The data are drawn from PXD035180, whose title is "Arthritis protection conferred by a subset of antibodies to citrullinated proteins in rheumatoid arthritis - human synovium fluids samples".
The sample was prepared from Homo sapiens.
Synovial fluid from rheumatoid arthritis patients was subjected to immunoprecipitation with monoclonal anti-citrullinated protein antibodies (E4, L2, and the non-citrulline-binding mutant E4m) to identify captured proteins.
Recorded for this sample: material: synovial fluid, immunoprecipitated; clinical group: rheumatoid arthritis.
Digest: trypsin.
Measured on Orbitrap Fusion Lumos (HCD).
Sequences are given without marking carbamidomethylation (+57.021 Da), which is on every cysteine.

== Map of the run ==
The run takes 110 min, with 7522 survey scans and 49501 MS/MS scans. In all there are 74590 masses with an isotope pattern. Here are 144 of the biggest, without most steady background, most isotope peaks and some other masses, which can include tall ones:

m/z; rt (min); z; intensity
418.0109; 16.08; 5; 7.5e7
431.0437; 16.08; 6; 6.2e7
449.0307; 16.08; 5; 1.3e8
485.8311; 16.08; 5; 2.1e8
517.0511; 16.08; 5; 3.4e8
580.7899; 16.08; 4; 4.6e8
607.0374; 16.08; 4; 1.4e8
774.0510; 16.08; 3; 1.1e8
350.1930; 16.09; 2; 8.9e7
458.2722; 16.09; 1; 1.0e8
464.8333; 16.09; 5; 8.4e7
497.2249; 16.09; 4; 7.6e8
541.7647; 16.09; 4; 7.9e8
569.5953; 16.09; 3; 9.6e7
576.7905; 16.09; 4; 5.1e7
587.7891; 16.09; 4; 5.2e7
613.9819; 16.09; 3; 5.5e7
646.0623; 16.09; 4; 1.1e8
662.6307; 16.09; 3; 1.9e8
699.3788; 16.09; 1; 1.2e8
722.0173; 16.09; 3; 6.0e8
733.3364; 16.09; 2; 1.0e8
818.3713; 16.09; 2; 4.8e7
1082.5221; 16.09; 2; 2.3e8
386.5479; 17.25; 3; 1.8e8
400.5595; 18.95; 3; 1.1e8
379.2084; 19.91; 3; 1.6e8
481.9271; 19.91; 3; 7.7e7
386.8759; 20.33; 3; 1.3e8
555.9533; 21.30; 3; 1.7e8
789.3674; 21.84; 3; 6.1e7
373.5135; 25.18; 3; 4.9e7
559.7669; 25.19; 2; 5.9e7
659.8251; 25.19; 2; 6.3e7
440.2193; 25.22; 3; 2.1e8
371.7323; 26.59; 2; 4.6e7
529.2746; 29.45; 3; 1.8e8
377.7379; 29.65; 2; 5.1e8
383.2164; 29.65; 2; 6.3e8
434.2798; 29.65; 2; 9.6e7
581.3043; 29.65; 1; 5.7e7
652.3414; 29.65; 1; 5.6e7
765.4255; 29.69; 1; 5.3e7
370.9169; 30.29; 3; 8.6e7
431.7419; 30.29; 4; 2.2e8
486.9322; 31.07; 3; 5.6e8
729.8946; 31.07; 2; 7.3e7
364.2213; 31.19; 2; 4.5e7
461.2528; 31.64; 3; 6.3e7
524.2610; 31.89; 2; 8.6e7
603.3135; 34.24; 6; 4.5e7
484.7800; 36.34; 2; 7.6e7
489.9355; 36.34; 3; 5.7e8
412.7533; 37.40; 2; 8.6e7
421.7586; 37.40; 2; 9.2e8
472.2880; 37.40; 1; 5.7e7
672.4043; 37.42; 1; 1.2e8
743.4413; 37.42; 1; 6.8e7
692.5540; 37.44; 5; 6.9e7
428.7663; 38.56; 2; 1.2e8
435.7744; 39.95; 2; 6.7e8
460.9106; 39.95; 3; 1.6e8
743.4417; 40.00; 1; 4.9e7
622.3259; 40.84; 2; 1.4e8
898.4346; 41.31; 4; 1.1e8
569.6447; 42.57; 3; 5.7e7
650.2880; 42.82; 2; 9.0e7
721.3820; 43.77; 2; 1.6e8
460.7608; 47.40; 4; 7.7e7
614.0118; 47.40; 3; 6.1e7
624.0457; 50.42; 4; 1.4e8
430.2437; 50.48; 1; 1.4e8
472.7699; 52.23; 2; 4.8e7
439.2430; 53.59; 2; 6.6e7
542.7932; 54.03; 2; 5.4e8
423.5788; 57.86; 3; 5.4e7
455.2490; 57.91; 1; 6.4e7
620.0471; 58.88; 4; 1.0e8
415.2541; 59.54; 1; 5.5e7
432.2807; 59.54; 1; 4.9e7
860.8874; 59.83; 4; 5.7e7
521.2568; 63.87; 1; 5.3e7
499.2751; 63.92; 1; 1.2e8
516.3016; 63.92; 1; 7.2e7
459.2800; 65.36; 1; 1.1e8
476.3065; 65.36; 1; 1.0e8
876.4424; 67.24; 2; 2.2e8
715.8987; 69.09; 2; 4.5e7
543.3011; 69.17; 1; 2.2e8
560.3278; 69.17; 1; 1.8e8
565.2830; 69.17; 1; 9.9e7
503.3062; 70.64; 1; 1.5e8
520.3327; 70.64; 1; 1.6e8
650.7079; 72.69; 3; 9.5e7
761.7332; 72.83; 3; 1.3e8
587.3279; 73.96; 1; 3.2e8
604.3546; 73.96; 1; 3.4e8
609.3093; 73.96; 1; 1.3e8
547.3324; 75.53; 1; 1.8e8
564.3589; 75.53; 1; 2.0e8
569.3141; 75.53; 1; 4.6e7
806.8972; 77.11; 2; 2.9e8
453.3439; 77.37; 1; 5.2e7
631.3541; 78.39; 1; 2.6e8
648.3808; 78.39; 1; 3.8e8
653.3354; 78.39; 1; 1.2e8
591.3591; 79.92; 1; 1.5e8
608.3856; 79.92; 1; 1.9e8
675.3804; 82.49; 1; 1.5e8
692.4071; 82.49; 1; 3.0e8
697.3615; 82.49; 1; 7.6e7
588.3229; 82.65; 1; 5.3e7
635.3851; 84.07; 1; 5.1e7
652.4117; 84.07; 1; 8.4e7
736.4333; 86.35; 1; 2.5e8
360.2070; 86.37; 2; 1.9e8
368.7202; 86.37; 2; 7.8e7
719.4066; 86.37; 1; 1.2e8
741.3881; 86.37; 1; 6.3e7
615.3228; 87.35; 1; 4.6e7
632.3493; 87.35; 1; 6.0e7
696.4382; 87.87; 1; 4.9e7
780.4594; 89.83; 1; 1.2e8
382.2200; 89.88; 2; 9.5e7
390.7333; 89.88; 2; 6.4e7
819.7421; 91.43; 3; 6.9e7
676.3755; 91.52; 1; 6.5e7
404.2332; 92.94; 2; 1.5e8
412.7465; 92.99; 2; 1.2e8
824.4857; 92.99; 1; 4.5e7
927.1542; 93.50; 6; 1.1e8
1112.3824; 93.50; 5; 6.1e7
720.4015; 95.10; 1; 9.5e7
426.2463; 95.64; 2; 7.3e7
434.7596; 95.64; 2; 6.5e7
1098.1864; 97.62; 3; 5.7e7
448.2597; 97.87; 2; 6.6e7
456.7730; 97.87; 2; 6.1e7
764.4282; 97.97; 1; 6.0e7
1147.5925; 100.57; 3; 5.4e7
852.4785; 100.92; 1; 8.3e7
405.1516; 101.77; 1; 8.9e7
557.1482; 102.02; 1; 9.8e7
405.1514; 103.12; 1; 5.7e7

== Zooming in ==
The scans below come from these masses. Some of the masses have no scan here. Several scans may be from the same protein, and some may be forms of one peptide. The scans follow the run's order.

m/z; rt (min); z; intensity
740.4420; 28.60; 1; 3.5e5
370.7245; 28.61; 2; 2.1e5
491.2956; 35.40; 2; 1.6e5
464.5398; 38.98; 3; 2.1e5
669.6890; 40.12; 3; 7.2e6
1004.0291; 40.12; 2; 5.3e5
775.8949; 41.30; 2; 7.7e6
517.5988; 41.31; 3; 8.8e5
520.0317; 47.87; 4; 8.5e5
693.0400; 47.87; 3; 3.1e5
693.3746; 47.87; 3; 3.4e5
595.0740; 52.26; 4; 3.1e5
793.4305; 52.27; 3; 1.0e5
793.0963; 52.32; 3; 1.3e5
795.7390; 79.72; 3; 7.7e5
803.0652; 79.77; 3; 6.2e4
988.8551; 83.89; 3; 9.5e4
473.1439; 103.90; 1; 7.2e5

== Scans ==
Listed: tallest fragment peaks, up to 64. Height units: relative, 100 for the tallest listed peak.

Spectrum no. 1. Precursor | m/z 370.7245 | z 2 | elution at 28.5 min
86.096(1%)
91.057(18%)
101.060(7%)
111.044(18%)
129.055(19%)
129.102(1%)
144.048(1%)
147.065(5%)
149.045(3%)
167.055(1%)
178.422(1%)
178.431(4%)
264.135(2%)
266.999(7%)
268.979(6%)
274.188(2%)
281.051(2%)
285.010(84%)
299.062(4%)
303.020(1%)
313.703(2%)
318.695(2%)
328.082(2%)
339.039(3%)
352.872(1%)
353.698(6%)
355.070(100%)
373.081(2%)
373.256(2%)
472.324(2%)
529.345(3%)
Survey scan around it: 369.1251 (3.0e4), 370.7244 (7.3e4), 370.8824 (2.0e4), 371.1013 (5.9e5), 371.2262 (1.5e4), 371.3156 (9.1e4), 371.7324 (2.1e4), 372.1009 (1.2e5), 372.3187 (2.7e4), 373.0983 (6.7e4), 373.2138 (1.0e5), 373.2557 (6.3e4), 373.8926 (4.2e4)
Possible peptides:
#1 NPGVVVR, probability 0.90
Source protein: Bactericidal permeability-increasing protein (BPI, P17213)
Labelled peaks:
86.096(1%) = none
91.057(18%) = none
101.060(7%) = none
111.044(18%) = none
129.055(19%) = none
129.102(1%) = none
144.048(1%) = none
147.065(5%) = none
149.045(3%) = none
167.055(1%) = none
178.422(1%) = none
178.431(4%) = none
264.135(2%) = none
266.999(7%) = none
268.979(6%) = none
274.188(2%) = y2
281.051(2%) = none
285.010(84%) = none
299.062(4%) = none
303.020(1%) = none
313.703(2%) = y6²⁺
318.695(2%) = none
328.082(2%) = none
339.039(3%) = none
352.872(1%) = none
353.698(6%) = none
355.070(100%) = none
373.081(2%) = none
373.256(2%) = y3
472.324(2%) = y4
529.345(3%) = y5

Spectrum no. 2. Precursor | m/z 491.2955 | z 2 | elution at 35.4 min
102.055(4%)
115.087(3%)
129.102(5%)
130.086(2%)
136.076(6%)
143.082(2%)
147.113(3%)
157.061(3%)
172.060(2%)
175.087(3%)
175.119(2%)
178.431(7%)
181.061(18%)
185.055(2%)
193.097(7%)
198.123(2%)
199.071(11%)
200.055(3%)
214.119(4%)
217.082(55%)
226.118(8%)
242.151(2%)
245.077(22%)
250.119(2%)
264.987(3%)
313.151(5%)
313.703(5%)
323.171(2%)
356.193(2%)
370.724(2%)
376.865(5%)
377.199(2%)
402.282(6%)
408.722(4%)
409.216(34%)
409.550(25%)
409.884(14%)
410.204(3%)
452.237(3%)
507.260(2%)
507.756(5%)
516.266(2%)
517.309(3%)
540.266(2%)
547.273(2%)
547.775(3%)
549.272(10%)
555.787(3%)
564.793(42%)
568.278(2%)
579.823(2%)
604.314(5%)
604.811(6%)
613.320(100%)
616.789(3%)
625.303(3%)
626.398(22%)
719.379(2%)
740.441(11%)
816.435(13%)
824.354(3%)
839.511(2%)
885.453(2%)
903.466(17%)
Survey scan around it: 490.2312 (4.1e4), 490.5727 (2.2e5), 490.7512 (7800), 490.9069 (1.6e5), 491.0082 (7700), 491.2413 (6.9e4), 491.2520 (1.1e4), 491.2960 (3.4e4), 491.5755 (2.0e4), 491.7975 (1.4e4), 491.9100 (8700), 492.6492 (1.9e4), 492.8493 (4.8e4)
Possible peptides:
#1 AAVNPGVVVR, probability 0.40
Source protein: Bactericidal permeability-increasing protein (BPI, P17213), if the peptide is right
Labelled peaks:
102.055(4%) = none
115.087(3%) = a2
129.102(5%) = none
130.086(2%) = none
136.076(6%) = none
143.082(2%) = b2
147.113(3%) = none
157.061(3%) = none
172.060(2%) = none
175.087(3%) = none
175.119(2%) = y1
178.431(7%) = none
181.061(18%) = none
185.055(2%) = none
193.097(7%) = none
198.123(2%) = none
199.071(11%) = none
200.055(3%) = none
214.119(4%) = none
217.082(55%) = none
226.118(8%) = none
242.151(2%) = b3
245.077(22%) = none
250.119(2%) = none
264.987(3%) = none
313.151(5%) = none
313.703(5%) = y6²⁺
323.171(2%) = none
356.193(2%) = b4
370.724(2%) = y7²⁺
376.865(5%) = none
377.199(2%) = none
402.282(6%) = none
408.722(4%) = none
409.216(34%) = none
409.550(25%) = none
409.884(14%) = none
410.204(3%) = none
452.237(3%) = none
507.260(2%) = none
507.756(5%) = none
516.266(2%) = none
517.309(3%) = none
540.266(2%) = none
547.273(2%) = none
547.775(3%) = none
549.272(10%) = none
555.787(3%) = none
564.793(42%) = none
568.278(2%) = none
579.823(2%) = none
604.314(5%) = none
604.811(6%) = none
613.320(100%) = none
616.789(3%) = none
625.303(3%) = none
626.398(22%) = y6
719.379(2%) = none
740.441(11%) = y7
816.435(13%) = none
824.354(3%) = none
839.511(2%) = y8
885.453(2%) = none
903.466(17%) = none

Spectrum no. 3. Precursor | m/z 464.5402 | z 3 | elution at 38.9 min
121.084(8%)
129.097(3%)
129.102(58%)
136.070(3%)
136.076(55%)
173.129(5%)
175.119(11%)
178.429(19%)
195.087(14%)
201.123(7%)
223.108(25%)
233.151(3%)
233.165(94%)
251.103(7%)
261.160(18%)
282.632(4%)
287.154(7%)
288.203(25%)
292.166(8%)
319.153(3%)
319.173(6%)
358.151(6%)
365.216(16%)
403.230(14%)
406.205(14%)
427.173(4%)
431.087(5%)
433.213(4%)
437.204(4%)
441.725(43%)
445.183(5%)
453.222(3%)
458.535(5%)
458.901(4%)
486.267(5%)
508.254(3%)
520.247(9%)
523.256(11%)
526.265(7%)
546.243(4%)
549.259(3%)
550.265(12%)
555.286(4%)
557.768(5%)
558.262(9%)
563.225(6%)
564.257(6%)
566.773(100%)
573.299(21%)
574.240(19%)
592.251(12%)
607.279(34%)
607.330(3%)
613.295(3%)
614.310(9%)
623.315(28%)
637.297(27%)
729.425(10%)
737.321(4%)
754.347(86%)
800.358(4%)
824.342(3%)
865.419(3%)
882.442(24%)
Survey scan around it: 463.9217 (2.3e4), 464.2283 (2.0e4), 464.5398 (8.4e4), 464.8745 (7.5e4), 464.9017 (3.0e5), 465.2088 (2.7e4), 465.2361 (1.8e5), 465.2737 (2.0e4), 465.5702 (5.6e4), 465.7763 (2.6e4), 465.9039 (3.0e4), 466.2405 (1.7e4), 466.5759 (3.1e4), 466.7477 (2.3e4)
Possible peptides:
#1 GHYSFYSM(+15.99)DIR, probability 0.99
Source protein: Bactericidal permeability-increasing protein (BPI, P17213)
Labelled peaks:
121.084(8%) = none
129.097(3%) = none
129.102(58%) = none
136.070(3%) = none
136.076(55%) = immonium Y
173.129(5%) = none
175.119(11%) = y1
178.429(19%) = none
195.087(14%) = b2
201.123(7%) = none
223.108(25%) = none
233.151(3%) = none
233.165(94%) = none
251.103(7%) = none
261.160(18%) = none
282.632(4%) = none
287.154(7%) = y5-CH4SO²⁺
288.203(25%) = y2
292.166(8%) = none
319.153(3%) = y5²⁺
319.173(6%) = none
358.151(6%) = b3
365.216(16%) = none
403.230(14%) = y3
406.205(14%) = none
427.173(4%) = b4-H2O
431.087(5%) = none
433.213(4%) = none
437.204(4%) = none
441.725(43%) = none
445.183(5%) = b4
453.222(3%) = none
458.535(5%) = p-H2O³⁺
458.901(4%) = none
486.267(5%) = y4-CH4SO
508.254(3%) = none
520.247(9%) = none
523.256(11%) = none
526.265(7%) = none
546.243(4%) = none
549.259(3%) = none
550.265(12%) = y4
555.286(4%) = none
557.768(5%) = none
558.262(9%) = none
563.225(6%) = none
564.257(6%) = a5
566.773(100%) = none
573.299(21%) = y5-CH4SO
574.240(19%) = b5-H2O
592.251(12%) = b5
607.279(34%) = none
607.330(3%) = none
613.295(3%) = none
614.310(9%) = none
623.315(28%) = none
637.297(27%) = y5
729.425(10%) = none
737.321(4%) = none
754.347(86%) = none
800.358(4%) = y6
824.342(3%) = b7-H2O
865.419(3%) = none
882.442(24%) = none
Another precursor seems to contribute: FLSYKFSNSGSR/3 at m/z 464.90, with b2 261.16, y3 319.17, y4 406.21, y5 520.25, y6 607.28, y7 754.35, y8 882.44

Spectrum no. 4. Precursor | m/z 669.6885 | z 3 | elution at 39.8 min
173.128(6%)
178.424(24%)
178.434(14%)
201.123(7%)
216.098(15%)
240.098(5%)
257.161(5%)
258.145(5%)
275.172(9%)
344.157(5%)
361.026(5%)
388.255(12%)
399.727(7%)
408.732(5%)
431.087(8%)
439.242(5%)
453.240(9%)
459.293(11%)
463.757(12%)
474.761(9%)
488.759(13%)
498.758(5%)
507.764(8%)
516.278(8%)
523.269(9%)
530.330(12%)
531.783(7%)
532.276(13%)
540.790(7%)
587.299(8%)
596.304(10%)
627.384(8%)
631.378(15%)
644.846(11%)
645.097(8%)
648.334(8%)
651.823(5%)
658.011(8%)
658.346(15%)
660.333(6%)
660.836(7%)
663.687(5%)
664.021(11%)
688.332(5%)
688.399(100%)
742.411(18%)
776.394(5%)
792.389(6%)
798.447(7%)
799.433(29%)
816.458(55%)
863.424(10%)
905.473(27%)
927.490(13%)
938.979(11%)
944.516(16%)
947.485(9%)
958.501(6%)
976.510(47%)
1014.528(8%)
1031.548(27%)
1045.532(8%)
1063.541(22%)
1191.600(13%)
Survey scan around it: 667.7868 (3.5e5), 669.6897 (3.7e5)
Possible peptides:
#1 ISQKGLDYASQQGTAALQK, probability 0.99
Source protein: Bactericidal permeability-increasing protein (BPI, P17213)
Labelled peaks:
173.128(6%) = a2
178.424(24%) = none
178.434(14%) = none
201.123(7%) = b2
216.098(15%) = int. SQ
240.098(5%) = none
257.161(5%) = y2-H2O
258.145(5%) = y2-NH3
275.172(9%) = y2
344.157(5%) = int. SQQ
361.026(5%) = none
388.255(12%) = y3
399.727(7%) = y8-H2O²⁺
408.732(5%) = y8²⁺
431.087(8%) = none
439.242(5%) = none
453.240(9%) = b8²⁺
459.293(11%) = y4
463.757(12%) = y9-H2O²⁺
474.761(9%) = none
488.759(13%) = b9²⁺
498.758(5%) = none
507.764(8%) = y10-NH3²⁺
516.278(8%) = y10²⁺
523.269(9%) = b10-H2O²⁺
530.330(12%) = y5
531.783(7%) = none
532.276(13%) = b10²⁺
540.790(7%) = none
587.299(8%) = b11-H2O²⁺
596.304(10%) = b11²⁺
627.384(8%) = b6
631.378(15%) = y6
644.846(11%) = none
645.097(8%) = none
648.334(8%) = none
651.823(5%) = b12-NH3²⁺
658.011(8%) = none
658.346(15%) = none
660.333(6%) = b12²⁺
660.836(7%) = b12²⁺ isotope
663.687(5%) = p-H2O³⁺
664.021(11%) = p-H2O³⁺ isotope
688.332(5%) = none
688.399(100%) = y7
742.411(18%) = b7
776.394(5%) = none
792.389(6%) = none
798.447(7%) = y8-H2O
799.433(29%) = y8-NH3
816.458(55%) = y8
863.424(10%) = none
905.473(27%) = b8
927.490(13%) = y9-NH3
938.979(11%) = y18-NH3²⁺
944.516(16%) = y9
947.485(9%) = y18²⁺
958.501(6%) = b9-H2O
976.510(47%) = b9
1014.528(8%) = y10-NH3
1031.548(27%) = y10
1045.532(8%) = b10-H2O
1063.541(22%) = b10
1191.600(13%) = b11

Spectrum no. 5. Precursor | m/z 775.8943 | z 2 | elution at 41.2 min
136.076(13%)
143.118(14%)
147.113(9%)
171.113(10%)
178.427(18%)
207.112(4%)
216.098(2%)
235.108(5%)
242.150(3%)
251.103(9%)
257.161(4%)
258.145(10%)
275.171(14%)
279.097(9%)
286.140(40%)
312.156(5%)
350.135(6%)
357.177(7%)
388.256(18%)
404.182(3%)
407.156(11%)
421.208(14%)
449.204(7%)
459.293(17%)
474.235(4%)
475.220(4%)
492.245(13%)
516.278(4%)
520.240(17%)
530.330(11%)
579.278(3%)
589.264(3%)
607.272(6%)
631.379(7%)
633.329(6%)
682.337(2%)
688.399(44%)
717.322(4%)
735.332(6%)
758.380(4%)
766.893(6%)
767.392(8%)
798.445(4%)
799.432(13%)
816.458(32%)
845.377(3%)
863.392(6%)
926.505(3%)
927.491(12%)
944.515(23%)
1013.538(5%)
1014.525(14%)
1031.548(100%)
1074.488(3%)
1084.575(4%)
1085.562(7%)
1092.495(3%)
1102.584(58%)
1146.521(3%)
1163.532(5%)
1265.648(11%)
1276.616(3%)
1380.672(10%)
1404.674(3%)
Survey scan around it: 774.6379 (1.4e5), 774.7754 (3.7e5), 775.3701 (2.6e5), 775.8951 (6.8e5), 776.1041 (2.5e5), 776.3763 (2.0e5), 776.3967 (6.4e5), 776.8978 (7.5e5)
Relative to scan 4, this peptide measures about 456.27 Da lighter. Shared peaks include that scan's y4, y5, y6, y7, y8, y9, y10 and y10²⁺. Moved by the same mass: scan 4's b6 to 171.11 (b2 here), b7 to 286.14 (b3 here), b8 to 449.20 (b4 here), b9 to 520.24 (b5 here), b10 to 607.27 (b6 here).
Possible peptides:
#1 GLDYASQQGTAALQK, probability 0.99
Source protein: Bactericidal permeability-increasing protein (BPI, P17213)
Labelled peaks:
136.076(13%) = immonium Y
143.118(14%) = a2
147.113(9%) = y1
171.113(10%) = b2
178.427(18%) = none
207.112(4%) = int. YA-CO
216.098(2%) = int. SQ
235.108(5%) = int. YA
242.150(3%) = int. LQ
251.103(9%) = int. DY-CO
257.161(4%) = y2-H2O
258.145(10%) = a3
275.171(14%) = y2
279.097(9%) = int. DY
286.140(40%) = b3
312.156(5%) = none
350.135(6%) = int. DYA
357.177(7%) = none
388.256(18%) = y3
404.182(3%) = none
407.156(11%) = none
421.208(14%) = a4
449.204(7%) = b4
459.293(17%) = y4
474.235(4%) = none
475.220(4%) = none
492.245(13%) = a5
516.278(4%) = y10²⁺
520.240(17%) = b5
530.330(11%) = y5
579.278(3%) = a6
589.264(3%) = b6-H2O
607.272(6%) = b6
631.379(7%) = y6
633.329(6%) = y12²⁺
682.337(2%) = none
688.399(44%) = y7
717.322(4%) = b7-H2O
735.332(6%) = b7
758.380(4%) = none
766.893(6%) = p-H2O²⁺
767.392(8%) = p-H2O²⁺ isotope
798.445(4%) = y8-H2O
799.432(13%) = y8-NH3
816.458(32%) = y8
845.377(3%) = b8-H2O
863.392(6%) = b8
926.505(3%) = y9-H2O
927.491(12%) = y9-NH3
944.515(23%) = y9
1013.538(5%) = y10-H2O
1014.525(14%) = y10-NH3
1031.548(100%) = y10
1074.488(3%) = b11-H2O
1084.575(4%) = y11-H2O
1085.562(7%) = y11-NH3
1092.495(3%) = b11
1102.584(58%) = y11
1146.521(3%) = none
1163.532(5%) = b12
1265.648(11%) = y12
1276.616(3%) = b13
1380.672(10%) = y13
1404.674(3%) = b14

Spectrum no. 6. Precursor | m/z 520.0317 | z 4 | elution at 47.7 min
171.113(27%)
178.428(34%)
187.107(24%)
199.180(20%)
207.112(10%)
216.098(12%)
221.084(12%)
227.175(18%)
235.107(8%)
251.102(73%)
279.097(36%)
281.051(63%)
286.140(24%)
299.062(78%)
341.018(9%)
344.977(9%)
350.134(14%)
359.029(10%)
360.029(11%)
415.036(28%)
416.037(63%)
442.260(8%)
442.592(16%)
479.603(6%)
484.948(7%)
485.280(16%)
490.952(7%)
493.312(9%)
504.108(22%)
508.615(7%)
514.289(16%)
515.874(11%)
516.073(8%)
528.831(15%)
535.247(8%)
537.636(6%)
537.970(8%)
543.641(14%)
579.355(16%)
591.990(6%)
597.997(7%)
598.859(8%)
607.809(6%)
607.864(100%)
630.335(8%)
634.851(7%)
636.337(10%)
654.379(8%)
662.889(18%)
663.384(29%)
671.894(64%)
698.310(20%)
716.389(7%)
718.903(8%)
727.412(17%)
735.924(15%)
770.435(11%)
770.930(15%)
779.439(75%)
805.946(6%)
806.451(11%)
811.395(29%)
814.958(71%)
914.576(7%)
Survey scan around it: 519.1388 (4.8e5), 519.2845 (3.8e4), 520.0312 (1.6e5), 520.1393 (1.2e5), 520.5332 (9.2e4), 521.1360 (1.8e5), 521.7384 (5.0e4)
Compared with scan 5, this peptide measures about 526.32 Da heavier. Recurring here: scan 5's b2 and b3. Moved by the same mass, divided by the ion's charge: that scan's y3 to 914.58 (y7 here), y10²⁺ to 779.44 (y14²⁺ here).
Possible peptides:
#1 GLDYASQQGTAALQKELKR, probability 0.99
Source protein: Bactericidal permeability-increasing protein (BPI, P17213)
Labelled peaks:
171.113(27%) = b2
178.428(34%) = none
187.107(24%) = none
199.180(20%) = none
207.112(10%) = int. YA-CO
216.098(12%) = int. SQ
221.084(12%) = none
227.175(18%) = none
235.107(8%) = int. YA
251.102(73%) = int. DY-CO
279.097(36%) = int. DY
281.051(63%) = none
286.140(24%) = b3
299.062(78%) = none
341.018(9%) = none
344.977(9%) = none
350.134(14%) = int. DYA
359.029(10%) = none
360.029(11%) = none
415.036(28%) = none
416.037(63%) = none
442.260(8%) = none
442.592(16%) = none
479.603(6%) = none
484.948(7%) = none
485.280(16%) = none
490.952(7%) = y13³⁺
493.312(9%) = y8²⁺
504.108(22%) = none
508.615(7%) = none
514.289(16%) = none
515.874(11%) = none
516.073(8%) = none
528.831(15%) = y9²⁺
535.247(8%) = none
537.636(6%) = none
537.970(8%) = none
543.641(14%) = y15³⁺
579.355(16%) = y10²⁺
591.990(6%) = none
597.997(7%) = y16³⁺
598.859(8%) = y11-H2O²⁺
607.809(6%) = none
607.864(100%) = y11²⁺
630.335(8%) = none
634.851(7%) = none
636.337(10%) = y17³⁺
654.379(8%) = none
662.889(18%) = y12-H2O²⁺
663.384(29%) = y12-NH3²⁺
671.894(64%) = y12²⁺
698.310(20%) = none
716.389(7%) = none
718.903(8%) = none
727.412(17%) = y13-NH3²⁺
735.924(15%) = y13²⁺
770.435(11%) = y14-H2O²⁺
770.930(15%) = y14-NH3²⁺
779.439(75%) = y14²⁺
805.946(6%) = y15-H2O²⁺
806.451(11%) = y15-NH3²⁺
811.395(29%) = none
814.958(71%) = y15²⁺
914.576(7%) = y7

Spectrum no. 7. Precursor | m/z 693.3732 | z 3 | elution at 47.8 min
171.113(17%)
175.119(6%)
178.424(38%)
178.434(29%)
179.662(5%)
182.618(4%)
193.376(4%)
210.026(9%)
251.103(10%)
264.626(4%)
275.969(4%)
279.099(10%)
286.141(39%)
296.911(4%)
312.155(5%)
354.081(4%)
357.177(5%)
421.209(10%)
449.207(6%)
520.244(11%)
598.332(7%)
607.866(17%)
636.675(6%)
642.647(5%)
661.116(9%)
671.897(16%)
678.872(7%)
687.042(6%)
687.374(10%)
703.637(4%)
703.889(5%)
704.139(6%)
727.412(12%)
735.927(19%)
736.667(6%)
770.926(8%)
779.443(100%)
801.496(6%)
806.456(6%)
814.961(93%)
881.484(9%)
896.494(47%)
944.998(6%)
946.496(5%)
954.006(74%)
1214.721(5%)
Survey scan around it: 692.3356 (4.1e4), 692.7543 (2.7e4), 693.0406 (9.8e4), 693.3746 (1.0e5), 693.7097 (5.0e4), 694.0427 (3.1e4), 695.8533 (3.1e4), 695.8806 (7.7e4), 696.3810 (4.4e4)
Possible peptides:
#1 GLDYASQQGTAALQKELKR isolated at M+1, probability 0.99
Source protein: Bactericidal permeability-increasing protein (BPI, P17213)
Labelled peaks:
171.113(17%) = b2
175.119(6%) = y1
178.424(38%) = none
178.434(29%) = none
179.662(5%) = none
182.618(4%) = none
193.376(4%) = none
210.026(9%) = none
251.103(10%) = int. DY-CO
264.626(4%) = none
275.969(4%) = none
279.099(10%) = int. DY
286.141(39%) = b3
296.911(4%) = none
312.155(5%) = none
354.081(4%) = none
357.177(5%) = none
421.209(10%) = a4
449.207(6%) = b4
520.244(11%) = b5
598.332(7%) = none
607.866(17%) = y11²⁺
636.675(6%) = none
642.647(5%) = none
661.116(9%) = none
671.897(16%) = y12²⁺
678.872(7%) = none
687.042(6%) = p-H2O³⁺
687.374(10%) = p-H2O³⁺ isotope
703.637(4%) = none
703.889(5%) = none
704.139(6%) = none
727.412(12%) = y13-NH3²⁺
735.927(19%) = y13²⁺
736.667(6%) = none
770.926(8%) = y14-NH3²⁺
779.443(100%) = y14²⁺
801.496(6%) = y6
806.456(6%) = none
814.961(93%) = y15²⁺
881.484(9%) = none
896.494(47%) = y16²⁺
944.998(6%) = y17-H2O²⁺
946.496(5%) = none
954.006(74%) = y17²⁺
1214.721(5%) = y11

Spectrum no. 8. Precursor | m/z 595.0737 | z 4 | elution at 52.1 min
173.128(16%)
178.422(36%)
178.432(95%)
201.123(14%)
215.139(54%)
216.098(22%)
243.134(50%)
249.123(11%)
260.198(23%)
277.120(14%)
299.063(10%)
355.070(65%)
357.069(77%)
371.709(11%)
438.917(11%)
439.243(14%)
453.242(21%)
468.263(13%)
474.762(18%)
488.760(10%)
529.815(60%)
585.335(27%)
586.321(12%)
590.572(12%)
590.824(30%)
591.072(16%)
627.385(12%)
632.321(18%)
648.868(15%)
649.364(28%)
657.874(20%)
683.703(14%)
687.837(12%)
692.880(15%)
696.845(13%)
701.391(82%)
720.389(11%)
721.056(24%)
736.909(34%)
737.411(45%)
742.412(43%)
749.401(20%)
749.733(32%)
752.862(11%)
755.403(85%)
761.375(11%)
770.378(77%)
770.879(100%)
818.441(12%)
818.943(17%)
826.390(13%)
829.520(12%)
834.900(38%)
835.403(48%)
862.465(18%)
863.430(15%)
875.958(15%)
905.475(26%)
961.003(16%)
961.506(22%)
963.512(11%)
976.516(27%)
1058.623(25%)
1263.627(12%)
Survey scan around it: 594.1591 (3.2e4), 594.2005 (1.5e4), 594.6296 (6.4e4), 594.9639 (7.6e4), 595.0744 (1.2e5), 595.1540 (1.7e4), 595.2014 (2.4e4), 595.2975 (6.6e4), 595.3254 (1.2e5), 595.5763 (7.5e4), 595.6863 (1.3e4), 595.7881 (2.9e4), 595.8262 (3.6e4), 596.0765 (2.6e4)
Compared with scan 4, this peptide measures about 370.22 Da heavier. The peaks in common include scan 4's b2, b6, b7, b8, b8²⁺, b9 and b9²⁺. Shifted by that mass, divided by the ion's charge: scan 4's y4 to 829.52 (y7 here), y7 to 1058.62 (y10 here), y10²⁺ to 701.39 (y13²⁺ here).
Possible peptides:
#1 ISQKGLDYASQQGTAALQKELK, probability 0.99
Source protein: Bactericidal permeability-increasing protein (BPI, P17213)
Labelled peaks:
173.128(16%) = a2
178.422(36%) = none
178.432(95%) = none
201.123(14%) = b2
215.139(54%) = int. EL-CO
216.098(22%) = int. SQ
243.134(50%) = int. EL
249.123(11%) = none
260.198(23%) = y2
277.120(14%) = none
299.063(10%) = none
355.070(65%) = none
357.069(77%) = none
371.709(11%) = b7²⁺
438.917(11%) = y12³⁺
439.243(14%) = none
453.242(21%) = b8²⁺
468.263(13%) = none
474.762(18%) = none
488.760(10%) = b9²⁺
529.815(60%) = y10²⁺
585.335(27%) = y11-NH3²⁺
586.321(12%) = none
590.572(12%) = p-H2O⁴⁺
590.824(30%) = p-NH3⁴⁺
591.072(16%) = p-NH3⁴⁺ isotope
627.385(12%) = b6
632.321(18%) = none
648.868(15%) = y12-H2O²⁺
649.364(28%) = y12-NH3²⁺
657.874(20%) = y12²⁺
683.703(14%) = y19³⁺
687.837(12%) = none
692.880(15%) = y13-NH3²⁺
696.845(13%) = none
701.391(82%) = y13²⁺
720.389(11%) = none
721.056(24%) = none
736.909(34%) = y14²⁺
737.411(45%) = y14²⁺ isotope
742.412(43%) = b7
749.401(20%) = none
749.733(32%) = none
752.862(11%) = none
755.403(85%) = y21³⁺
761.375(11%) = none
770.378(77%) = none
770.879(100%) = none
818.441(12%) = y15²⁺
818.943(17%) = y15²⁺ isotope
826.390(13%) = none
829.520(12%) = y7
834.900(38%) = none
835.403(48%) = none
862.465(18%) = none
863.430(15%) = none
875.958(15%) = y16²⁺
905.475(26%) = b8
961.003(16%) = y18²⁺
961.506(22%) = y18²⁺ isotope
963.512(11%) = none
976.516(27%) = b9
1058.623(25%) = y10
1263.627(12%) = none

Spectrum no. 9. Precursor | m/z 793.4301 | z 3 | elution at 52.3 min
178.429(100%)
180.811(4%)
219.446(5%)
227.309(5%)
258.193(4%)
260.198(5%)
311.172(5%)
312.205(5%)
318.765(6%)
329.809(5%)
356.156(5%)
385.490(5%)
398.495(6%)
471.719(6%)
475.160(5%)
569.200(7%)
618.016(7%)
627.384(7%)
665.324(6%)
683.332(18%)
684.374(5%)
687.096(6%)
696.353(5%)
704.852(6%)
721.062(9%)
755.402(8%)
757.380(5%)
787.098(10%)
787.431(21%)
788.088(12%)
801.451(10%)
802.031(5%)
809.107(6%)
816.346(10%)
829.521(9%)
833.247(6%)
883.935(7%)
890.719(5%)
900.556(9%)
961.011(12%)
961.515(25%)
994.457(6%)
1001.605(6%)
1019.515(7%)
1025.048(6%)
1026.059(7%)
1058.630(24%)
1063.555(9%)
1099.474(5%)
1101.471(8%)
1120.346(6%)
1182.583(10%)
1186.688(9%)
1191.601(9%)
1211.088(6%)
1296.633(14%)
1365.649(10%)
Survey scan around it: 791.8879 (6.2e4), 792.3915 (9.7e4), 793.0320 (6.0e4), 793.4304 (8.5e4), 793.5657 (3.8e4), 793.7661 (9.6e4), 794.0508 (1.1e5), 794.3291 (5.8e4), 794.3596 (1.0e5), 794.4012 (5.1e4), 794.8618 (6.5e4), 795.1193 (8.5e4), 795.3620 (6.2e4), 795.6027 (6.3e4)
Possible peptides:
#1 ISQKGLDYASQQGTAALQKELK isolated at M+1, probability 0.90
Source protein: Bactericidal permeability-increasing protein (BPI, P17213)
Labelled peaks:
178.429(100%) = none
180.811(4%) = none
219.446(5%) = none
227.309(5%) = none
258.193(4%) = none
260.198(5%) = y2
311.172(5%) = b3-H2O
312.205(5%) = none
318.765(6%) = none
329.809(5%) = none
356.156(5%) = none
385.490(5%) = none
398.495(6%) = none
471.719(6%) = none
475.160(5%) = none
569.200(7%) = none
618.016(7%) = none
627.384(7%) = b6
665.324(6%) = none
683.332(18%) = none
684.374(5%) = none
687.096(6%) = none
696.353(5%) = none
704.852(6%) = none
721.062(9%) = none
755.402(8%) = y21³⁺
757.380(5%) = none
787.098(10%) = p-H2O³⁺
787.431(21%) = p-NH3³⁺
788.088(12%) = none
801.451(10%) = none
802.031(5%) = none
809.107(6%) = none
816.346(10%) = none
829.521(9%) = y7
833.247(6%) = none
883.935(7%) = none
890.719(5%) = none
900.556(9%) = y8
961.011(12%) = y18²⁺
961.515(25%) = y18²⁺ isotope
994.457(6%) = none
1001.605(6%) = y9
1019.515(7%) = none
1025.048(6%) = y19²⁺
1026.059(7%) = none
1058.630(24%) = y10
1063.555(9%) = b10
1099.474(5%) = none
1101.471(8%) = none
1120.346(6%) = none
1182.583(10%) = none
1186.688(9%) = y11
1191.601(9%) = b11
1211.088(6%) = none
1296.633(14%) = none
1365.649(10%) = none

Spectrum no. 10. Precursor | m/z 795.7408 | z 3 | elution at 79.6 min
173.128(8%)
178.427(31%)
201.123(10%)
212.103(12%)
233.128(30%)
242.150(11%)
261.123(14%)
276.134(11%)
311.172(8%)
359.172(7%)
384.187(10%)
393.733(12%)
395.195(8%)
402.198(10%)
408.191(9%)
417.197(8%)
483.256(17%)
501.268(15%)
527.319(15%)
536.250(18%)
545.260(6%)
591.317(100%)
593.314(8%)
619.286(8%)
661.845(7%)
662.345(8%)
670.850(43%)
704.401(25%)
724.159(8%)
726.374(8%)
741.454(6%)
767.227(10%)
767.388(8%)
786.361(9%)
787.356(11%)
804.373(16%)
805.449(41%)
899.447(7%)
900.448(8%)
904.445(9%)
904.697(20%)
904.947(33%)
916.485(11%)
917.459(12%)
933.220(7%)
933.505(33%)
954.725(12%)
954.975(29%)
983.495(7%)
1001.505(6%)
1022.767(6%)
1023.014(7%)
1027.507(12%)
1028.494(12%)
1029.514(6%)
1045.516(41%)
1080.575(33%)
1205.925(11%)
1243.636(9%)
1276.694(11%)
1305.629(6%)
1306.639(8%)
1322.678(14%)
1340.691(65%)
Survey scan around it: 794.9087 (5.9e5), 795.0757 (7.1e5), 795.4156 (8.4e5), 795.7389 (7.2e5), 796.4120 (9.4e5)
Possible peptides:
#1 VTNSVSSELQPYFQTLPVM(+15.99)TK, probability 0.99
Source protein: Bactericidal permeability-increasing protein (BPI, P17213)
Labelled peaks:
173.128(8%) = a2
178.427(31%) = none
201.123(10%) = b2
212.103(12%) = none
233.128(30%) = int. PY-CO
242.150(11%) = int. LQ
261.123(14%) = int. PY
276.134(11%) = int. FQ
311.172(8%) = none
359.172(7%) = none
384.187(10%) = b4-H2O
393.733(12%) = none
395.195(8%) = y3
402.198(10%) = b4
408.191(9%) = int. PYF
417.197(8%) = int. SSEL
483.256(17%) = b5-H2O
501.268(15%) = b5
527.319(15%) = y5-CH4SO
536.250(18%) = int. QPYF
545.260(6%) = none
591.317(100%) = y5
593.314(8%) = none
619.286(8%) = none
661.845(7%) = y11-H2O²⁺
662.345(8%) = y11-H2O²⁺ isotope
670.850(43%) = y11²⁺
704.401(25%) = y6
724.159(8%) = none
726.374(8%) = none
741.454(6%) = y7-CH4SO
767.227(10%) = none
767.388(8%) = none
786.361(9%) = b8-H2O
787.356(11%) = none
804.373(16%) = b8
805.449(41%) = y7
899.447(7%) = none
900.448(8%) = none
904.445(9%) = none
904.697(20%) = none
904.947(33%) = none
916.485(11%) = y8-NH3
917.459(12%) = b9
933.220(7%) = none
933.505(33%) = y8
954.725(12%) = none
954.975(29%) = none
983.495(7%) = y17-H2O²⁺
1001.505(6%) = none
1022.767(6%) = none
1023.014(7%) = none
1027.507(12%) = b10-H2O
1028.494(12%) = b10-NH3
1029.514(6%) = none
1045.516(41%) = b10
1080.575(33%) = y9
1205.925(11%) = none
1243.636(9%) = y10
1276.694(11%) = y11-CH4SO
1305.629(6%) = b12
1306.639(8%) = b12 isotope
1322.678(14%) = y11-H2O
1340.691(65%) = y11

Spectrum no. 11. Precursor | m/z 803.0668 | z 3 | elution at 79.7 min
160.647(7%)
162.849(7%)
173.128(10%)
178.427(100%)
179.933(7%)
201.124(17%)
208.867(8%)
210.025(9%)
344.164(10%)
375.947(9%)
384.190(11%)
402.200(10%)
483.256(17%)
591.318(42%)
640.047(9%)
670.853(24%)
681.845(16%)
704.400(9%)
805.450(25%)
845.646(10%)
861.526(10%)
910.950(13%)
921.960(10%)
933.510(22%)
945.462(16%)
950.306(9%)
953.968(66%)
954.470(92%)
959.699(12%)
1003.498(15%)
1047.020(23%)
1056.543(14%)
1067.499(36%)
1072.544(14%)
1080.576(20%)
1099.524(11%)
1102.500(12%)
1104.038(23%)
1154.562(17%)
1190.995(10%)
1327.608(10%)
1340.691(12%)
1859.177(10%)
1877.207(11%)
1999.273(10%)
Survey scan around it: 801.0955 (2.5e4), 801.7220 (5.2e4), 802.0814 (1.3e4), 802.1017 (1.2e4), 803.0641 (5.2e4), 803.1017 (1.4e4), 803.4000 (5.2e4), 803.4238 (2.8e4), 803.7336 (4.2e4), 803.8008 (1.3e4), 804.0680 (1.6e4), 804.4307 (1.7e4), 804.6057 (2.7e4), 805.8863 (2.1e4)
Compared with scan 10, this peptide measures about 21.98 Da heavier. Recurring here: that scan's b4, y5, y6, y7, y8, y9, y11 and y11²⁺. Shifted by that mass: scan 10's b10 to 1067.50, b12 to 1327.61.
Possible peptides:
#1 VTNSVSSELQPYFQTLPVM(+15.99)TK + a sodium ion in place of a proton (+21.982 Da) (site open), probability 0.90
Source protein: Bactericidal permeability-increasing protein (BPI, P17213)
Labelled peaks:
160.647(7%) = none
162.849(7%) = none
173.128(10%) = a2
178.427(100%) = none
179.933(7%) = none
201.124(17%) = b2
208.867(8%) = none
210.025(9%) = none
344.164(10%) = int. PVM(+15.99)
375.947(9%) = none
384.190(11%) = b4-H2O
402.200(10%) = b4
483.256(17%) = b5-H2O
591.318(42%) = y5
640.047(9%) = none
670.853(24%) = y11²⁺
681.845(16%) = none
704.400(9%) = y6
805.450(25%) = y7
845.646(10%) = none
861.526(10%) = none
910.950(13%) = none
921.960(10%) = none
933.510(22%) = y8
945.462(16%) = y16-NH3²⁺
950.306(9%) = none
953.968(66%) = y16²⁺
954.470(92%) = y16²⁺ isotope
959.699(12%) = none
1003.498(15%) = y17²⁺
1047.020(23%) = y18²⁺
1056.543(14%) = none
1067.499(36%) = b10
1072.544(14%) = none
1080.576(20%) = y9
1099.524(11%) = none
1102.500(12%) = none
1104.038(23%) = y19²⁺
1154.562(17%) = y20²⁺
1190.995(10%) = none
1327.608(10%) = b12
1340.691(12%) = y11
1859.177(10%) = none
1877.207(11%) = none
1999.273(10%) = none

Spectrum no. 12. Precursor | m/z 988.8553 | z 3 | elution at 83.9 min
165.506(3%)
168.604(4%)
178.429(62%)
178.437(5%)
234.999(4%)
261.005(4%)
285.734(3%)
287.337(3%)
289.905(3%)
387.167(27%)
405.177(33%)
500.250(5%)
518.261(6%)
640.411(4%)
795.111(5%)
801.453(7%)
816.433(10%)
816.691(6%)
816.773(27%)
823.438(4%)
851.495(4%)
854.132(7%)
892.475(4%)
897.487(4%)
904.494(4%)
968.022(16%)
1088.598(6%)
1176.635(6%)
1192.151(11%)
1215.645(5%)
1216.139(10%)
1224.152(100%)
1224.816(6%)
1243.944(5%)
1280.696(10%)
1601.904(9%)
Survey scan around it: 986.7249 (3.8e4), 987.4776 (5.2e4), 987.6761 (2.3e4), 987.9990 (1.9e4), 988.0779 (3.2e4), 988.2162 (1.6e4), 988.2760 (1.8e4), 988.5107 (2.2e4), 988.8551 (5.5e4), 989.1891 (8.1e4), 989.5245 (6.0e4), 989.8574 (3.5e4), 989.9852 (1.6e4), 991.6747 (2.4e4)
Possible peptides:
#1 EFQLPSSQISM(+15.99)VPNVGLKFSISNANIK, probability 0.60
Source protein: Bactericidal permeability-increasing protein (BPI, P17213), if the peptide is right
Labelled peaks:
165.506(3%) = none
168.604(4%) = none
178.429(62%) = none
178.437(5%) = none
234.999(4%) = none
261.005(4%) = none
285.734(3%) = none
287.337(3%) = none
289.905(3%) = none
387.167(27%) = b3-H2O
405.177(33%) = b3
500.250(5%) = b4-H2O
518.261(6%) = b4
640.411(4%) = none
795.111(5%) = none
801.453(7%) = y15²⁺
816.433(10%) = none
816.691(6%) = none
816.773(27%) = none
823.438(4%) = none
851.495(4%) = none
854.132(7%) = y24³⁺
892.475(4%) = none
897.487(4%) = none
904.494(4%) = none
968.022(16%) = y18²⁺
1088.598(6%) = y20²⁺
1176.635(6%) = none
1192.151(11%) = y23-CH4SO²⁺
1215.645(5%) = y23-NH3²⁺
1216.139(10%) = y23-NH3²⁺ isotope
1224.152(100%) = y23²⁺
1224.816(6%) = none
1243.944(5%) = none
1280.696(10%) = y24²⁺
1601.904(9%) = y15

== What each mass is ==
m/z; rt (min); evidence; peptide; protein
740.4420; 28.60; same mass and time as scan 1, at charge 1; NPGVVVR; BPI
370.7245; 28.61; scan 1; NPGVVVR; BPI
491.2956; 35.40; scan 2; AAVNPGVVVR (only a guess); BPI, if the peptide is right
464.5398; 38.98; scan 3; GHYSFYSM(+15.99)DIR; BPI
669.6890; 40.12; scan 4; ISQKGLDYASQQGTAALQK; BPI
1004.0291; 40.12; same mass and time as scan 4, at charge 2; ISQKGLDYASQQGTAALQK; BPI
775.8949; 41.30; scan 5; GLDYASQQGTAALQK; BPI
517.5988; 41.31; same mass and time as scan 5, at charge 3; GLDYASQQGTAALQK; BPI
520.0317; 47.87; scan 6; GLDYASQQGTAALQKELKR; BPI
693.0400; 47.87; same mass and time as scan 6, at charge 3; GLDYASQQGTAALQKELKR; BPI
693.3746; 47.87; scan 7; GLDYASQQGTAALQKELKR isolated at M+1; BPI
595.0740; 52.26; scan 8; ISQKGLDYASQQGTAALQKELK; BPI
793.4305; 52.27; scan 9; ISQKGLDYASQQGTAALQKELK isolated at M+1; BPI
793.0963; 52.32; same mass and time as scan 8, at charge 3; ISQKGLDYASQQGTAALQKELK; BPI
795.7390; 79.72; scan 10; VTNSVSSELQPYFQTLPVM(+15.99)TK; BPI
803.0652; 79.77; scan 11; VTNSVSSELQPYFQTLPVM(+15.99)TK with a sodium ion in place of a proton (+21.982 Da) (unlocalised); BPI
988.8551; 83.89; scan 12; EFQLPSSQISM(+15.99)VPNVGLKFSISNANIK (uncertain); BPI, if the peptide is right
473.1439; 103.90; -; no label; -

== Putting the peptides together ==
- Scans 1, 3, 4, 5, 6, 7, 8, 9, 10 and 11: 7 peptides of Bactericidal permeability-increasing protein (BPI, P17213). These scans cover residues 33-62, 80-90 and 209-229 of its 487 residues. Scans 2 and 12 may belong here too.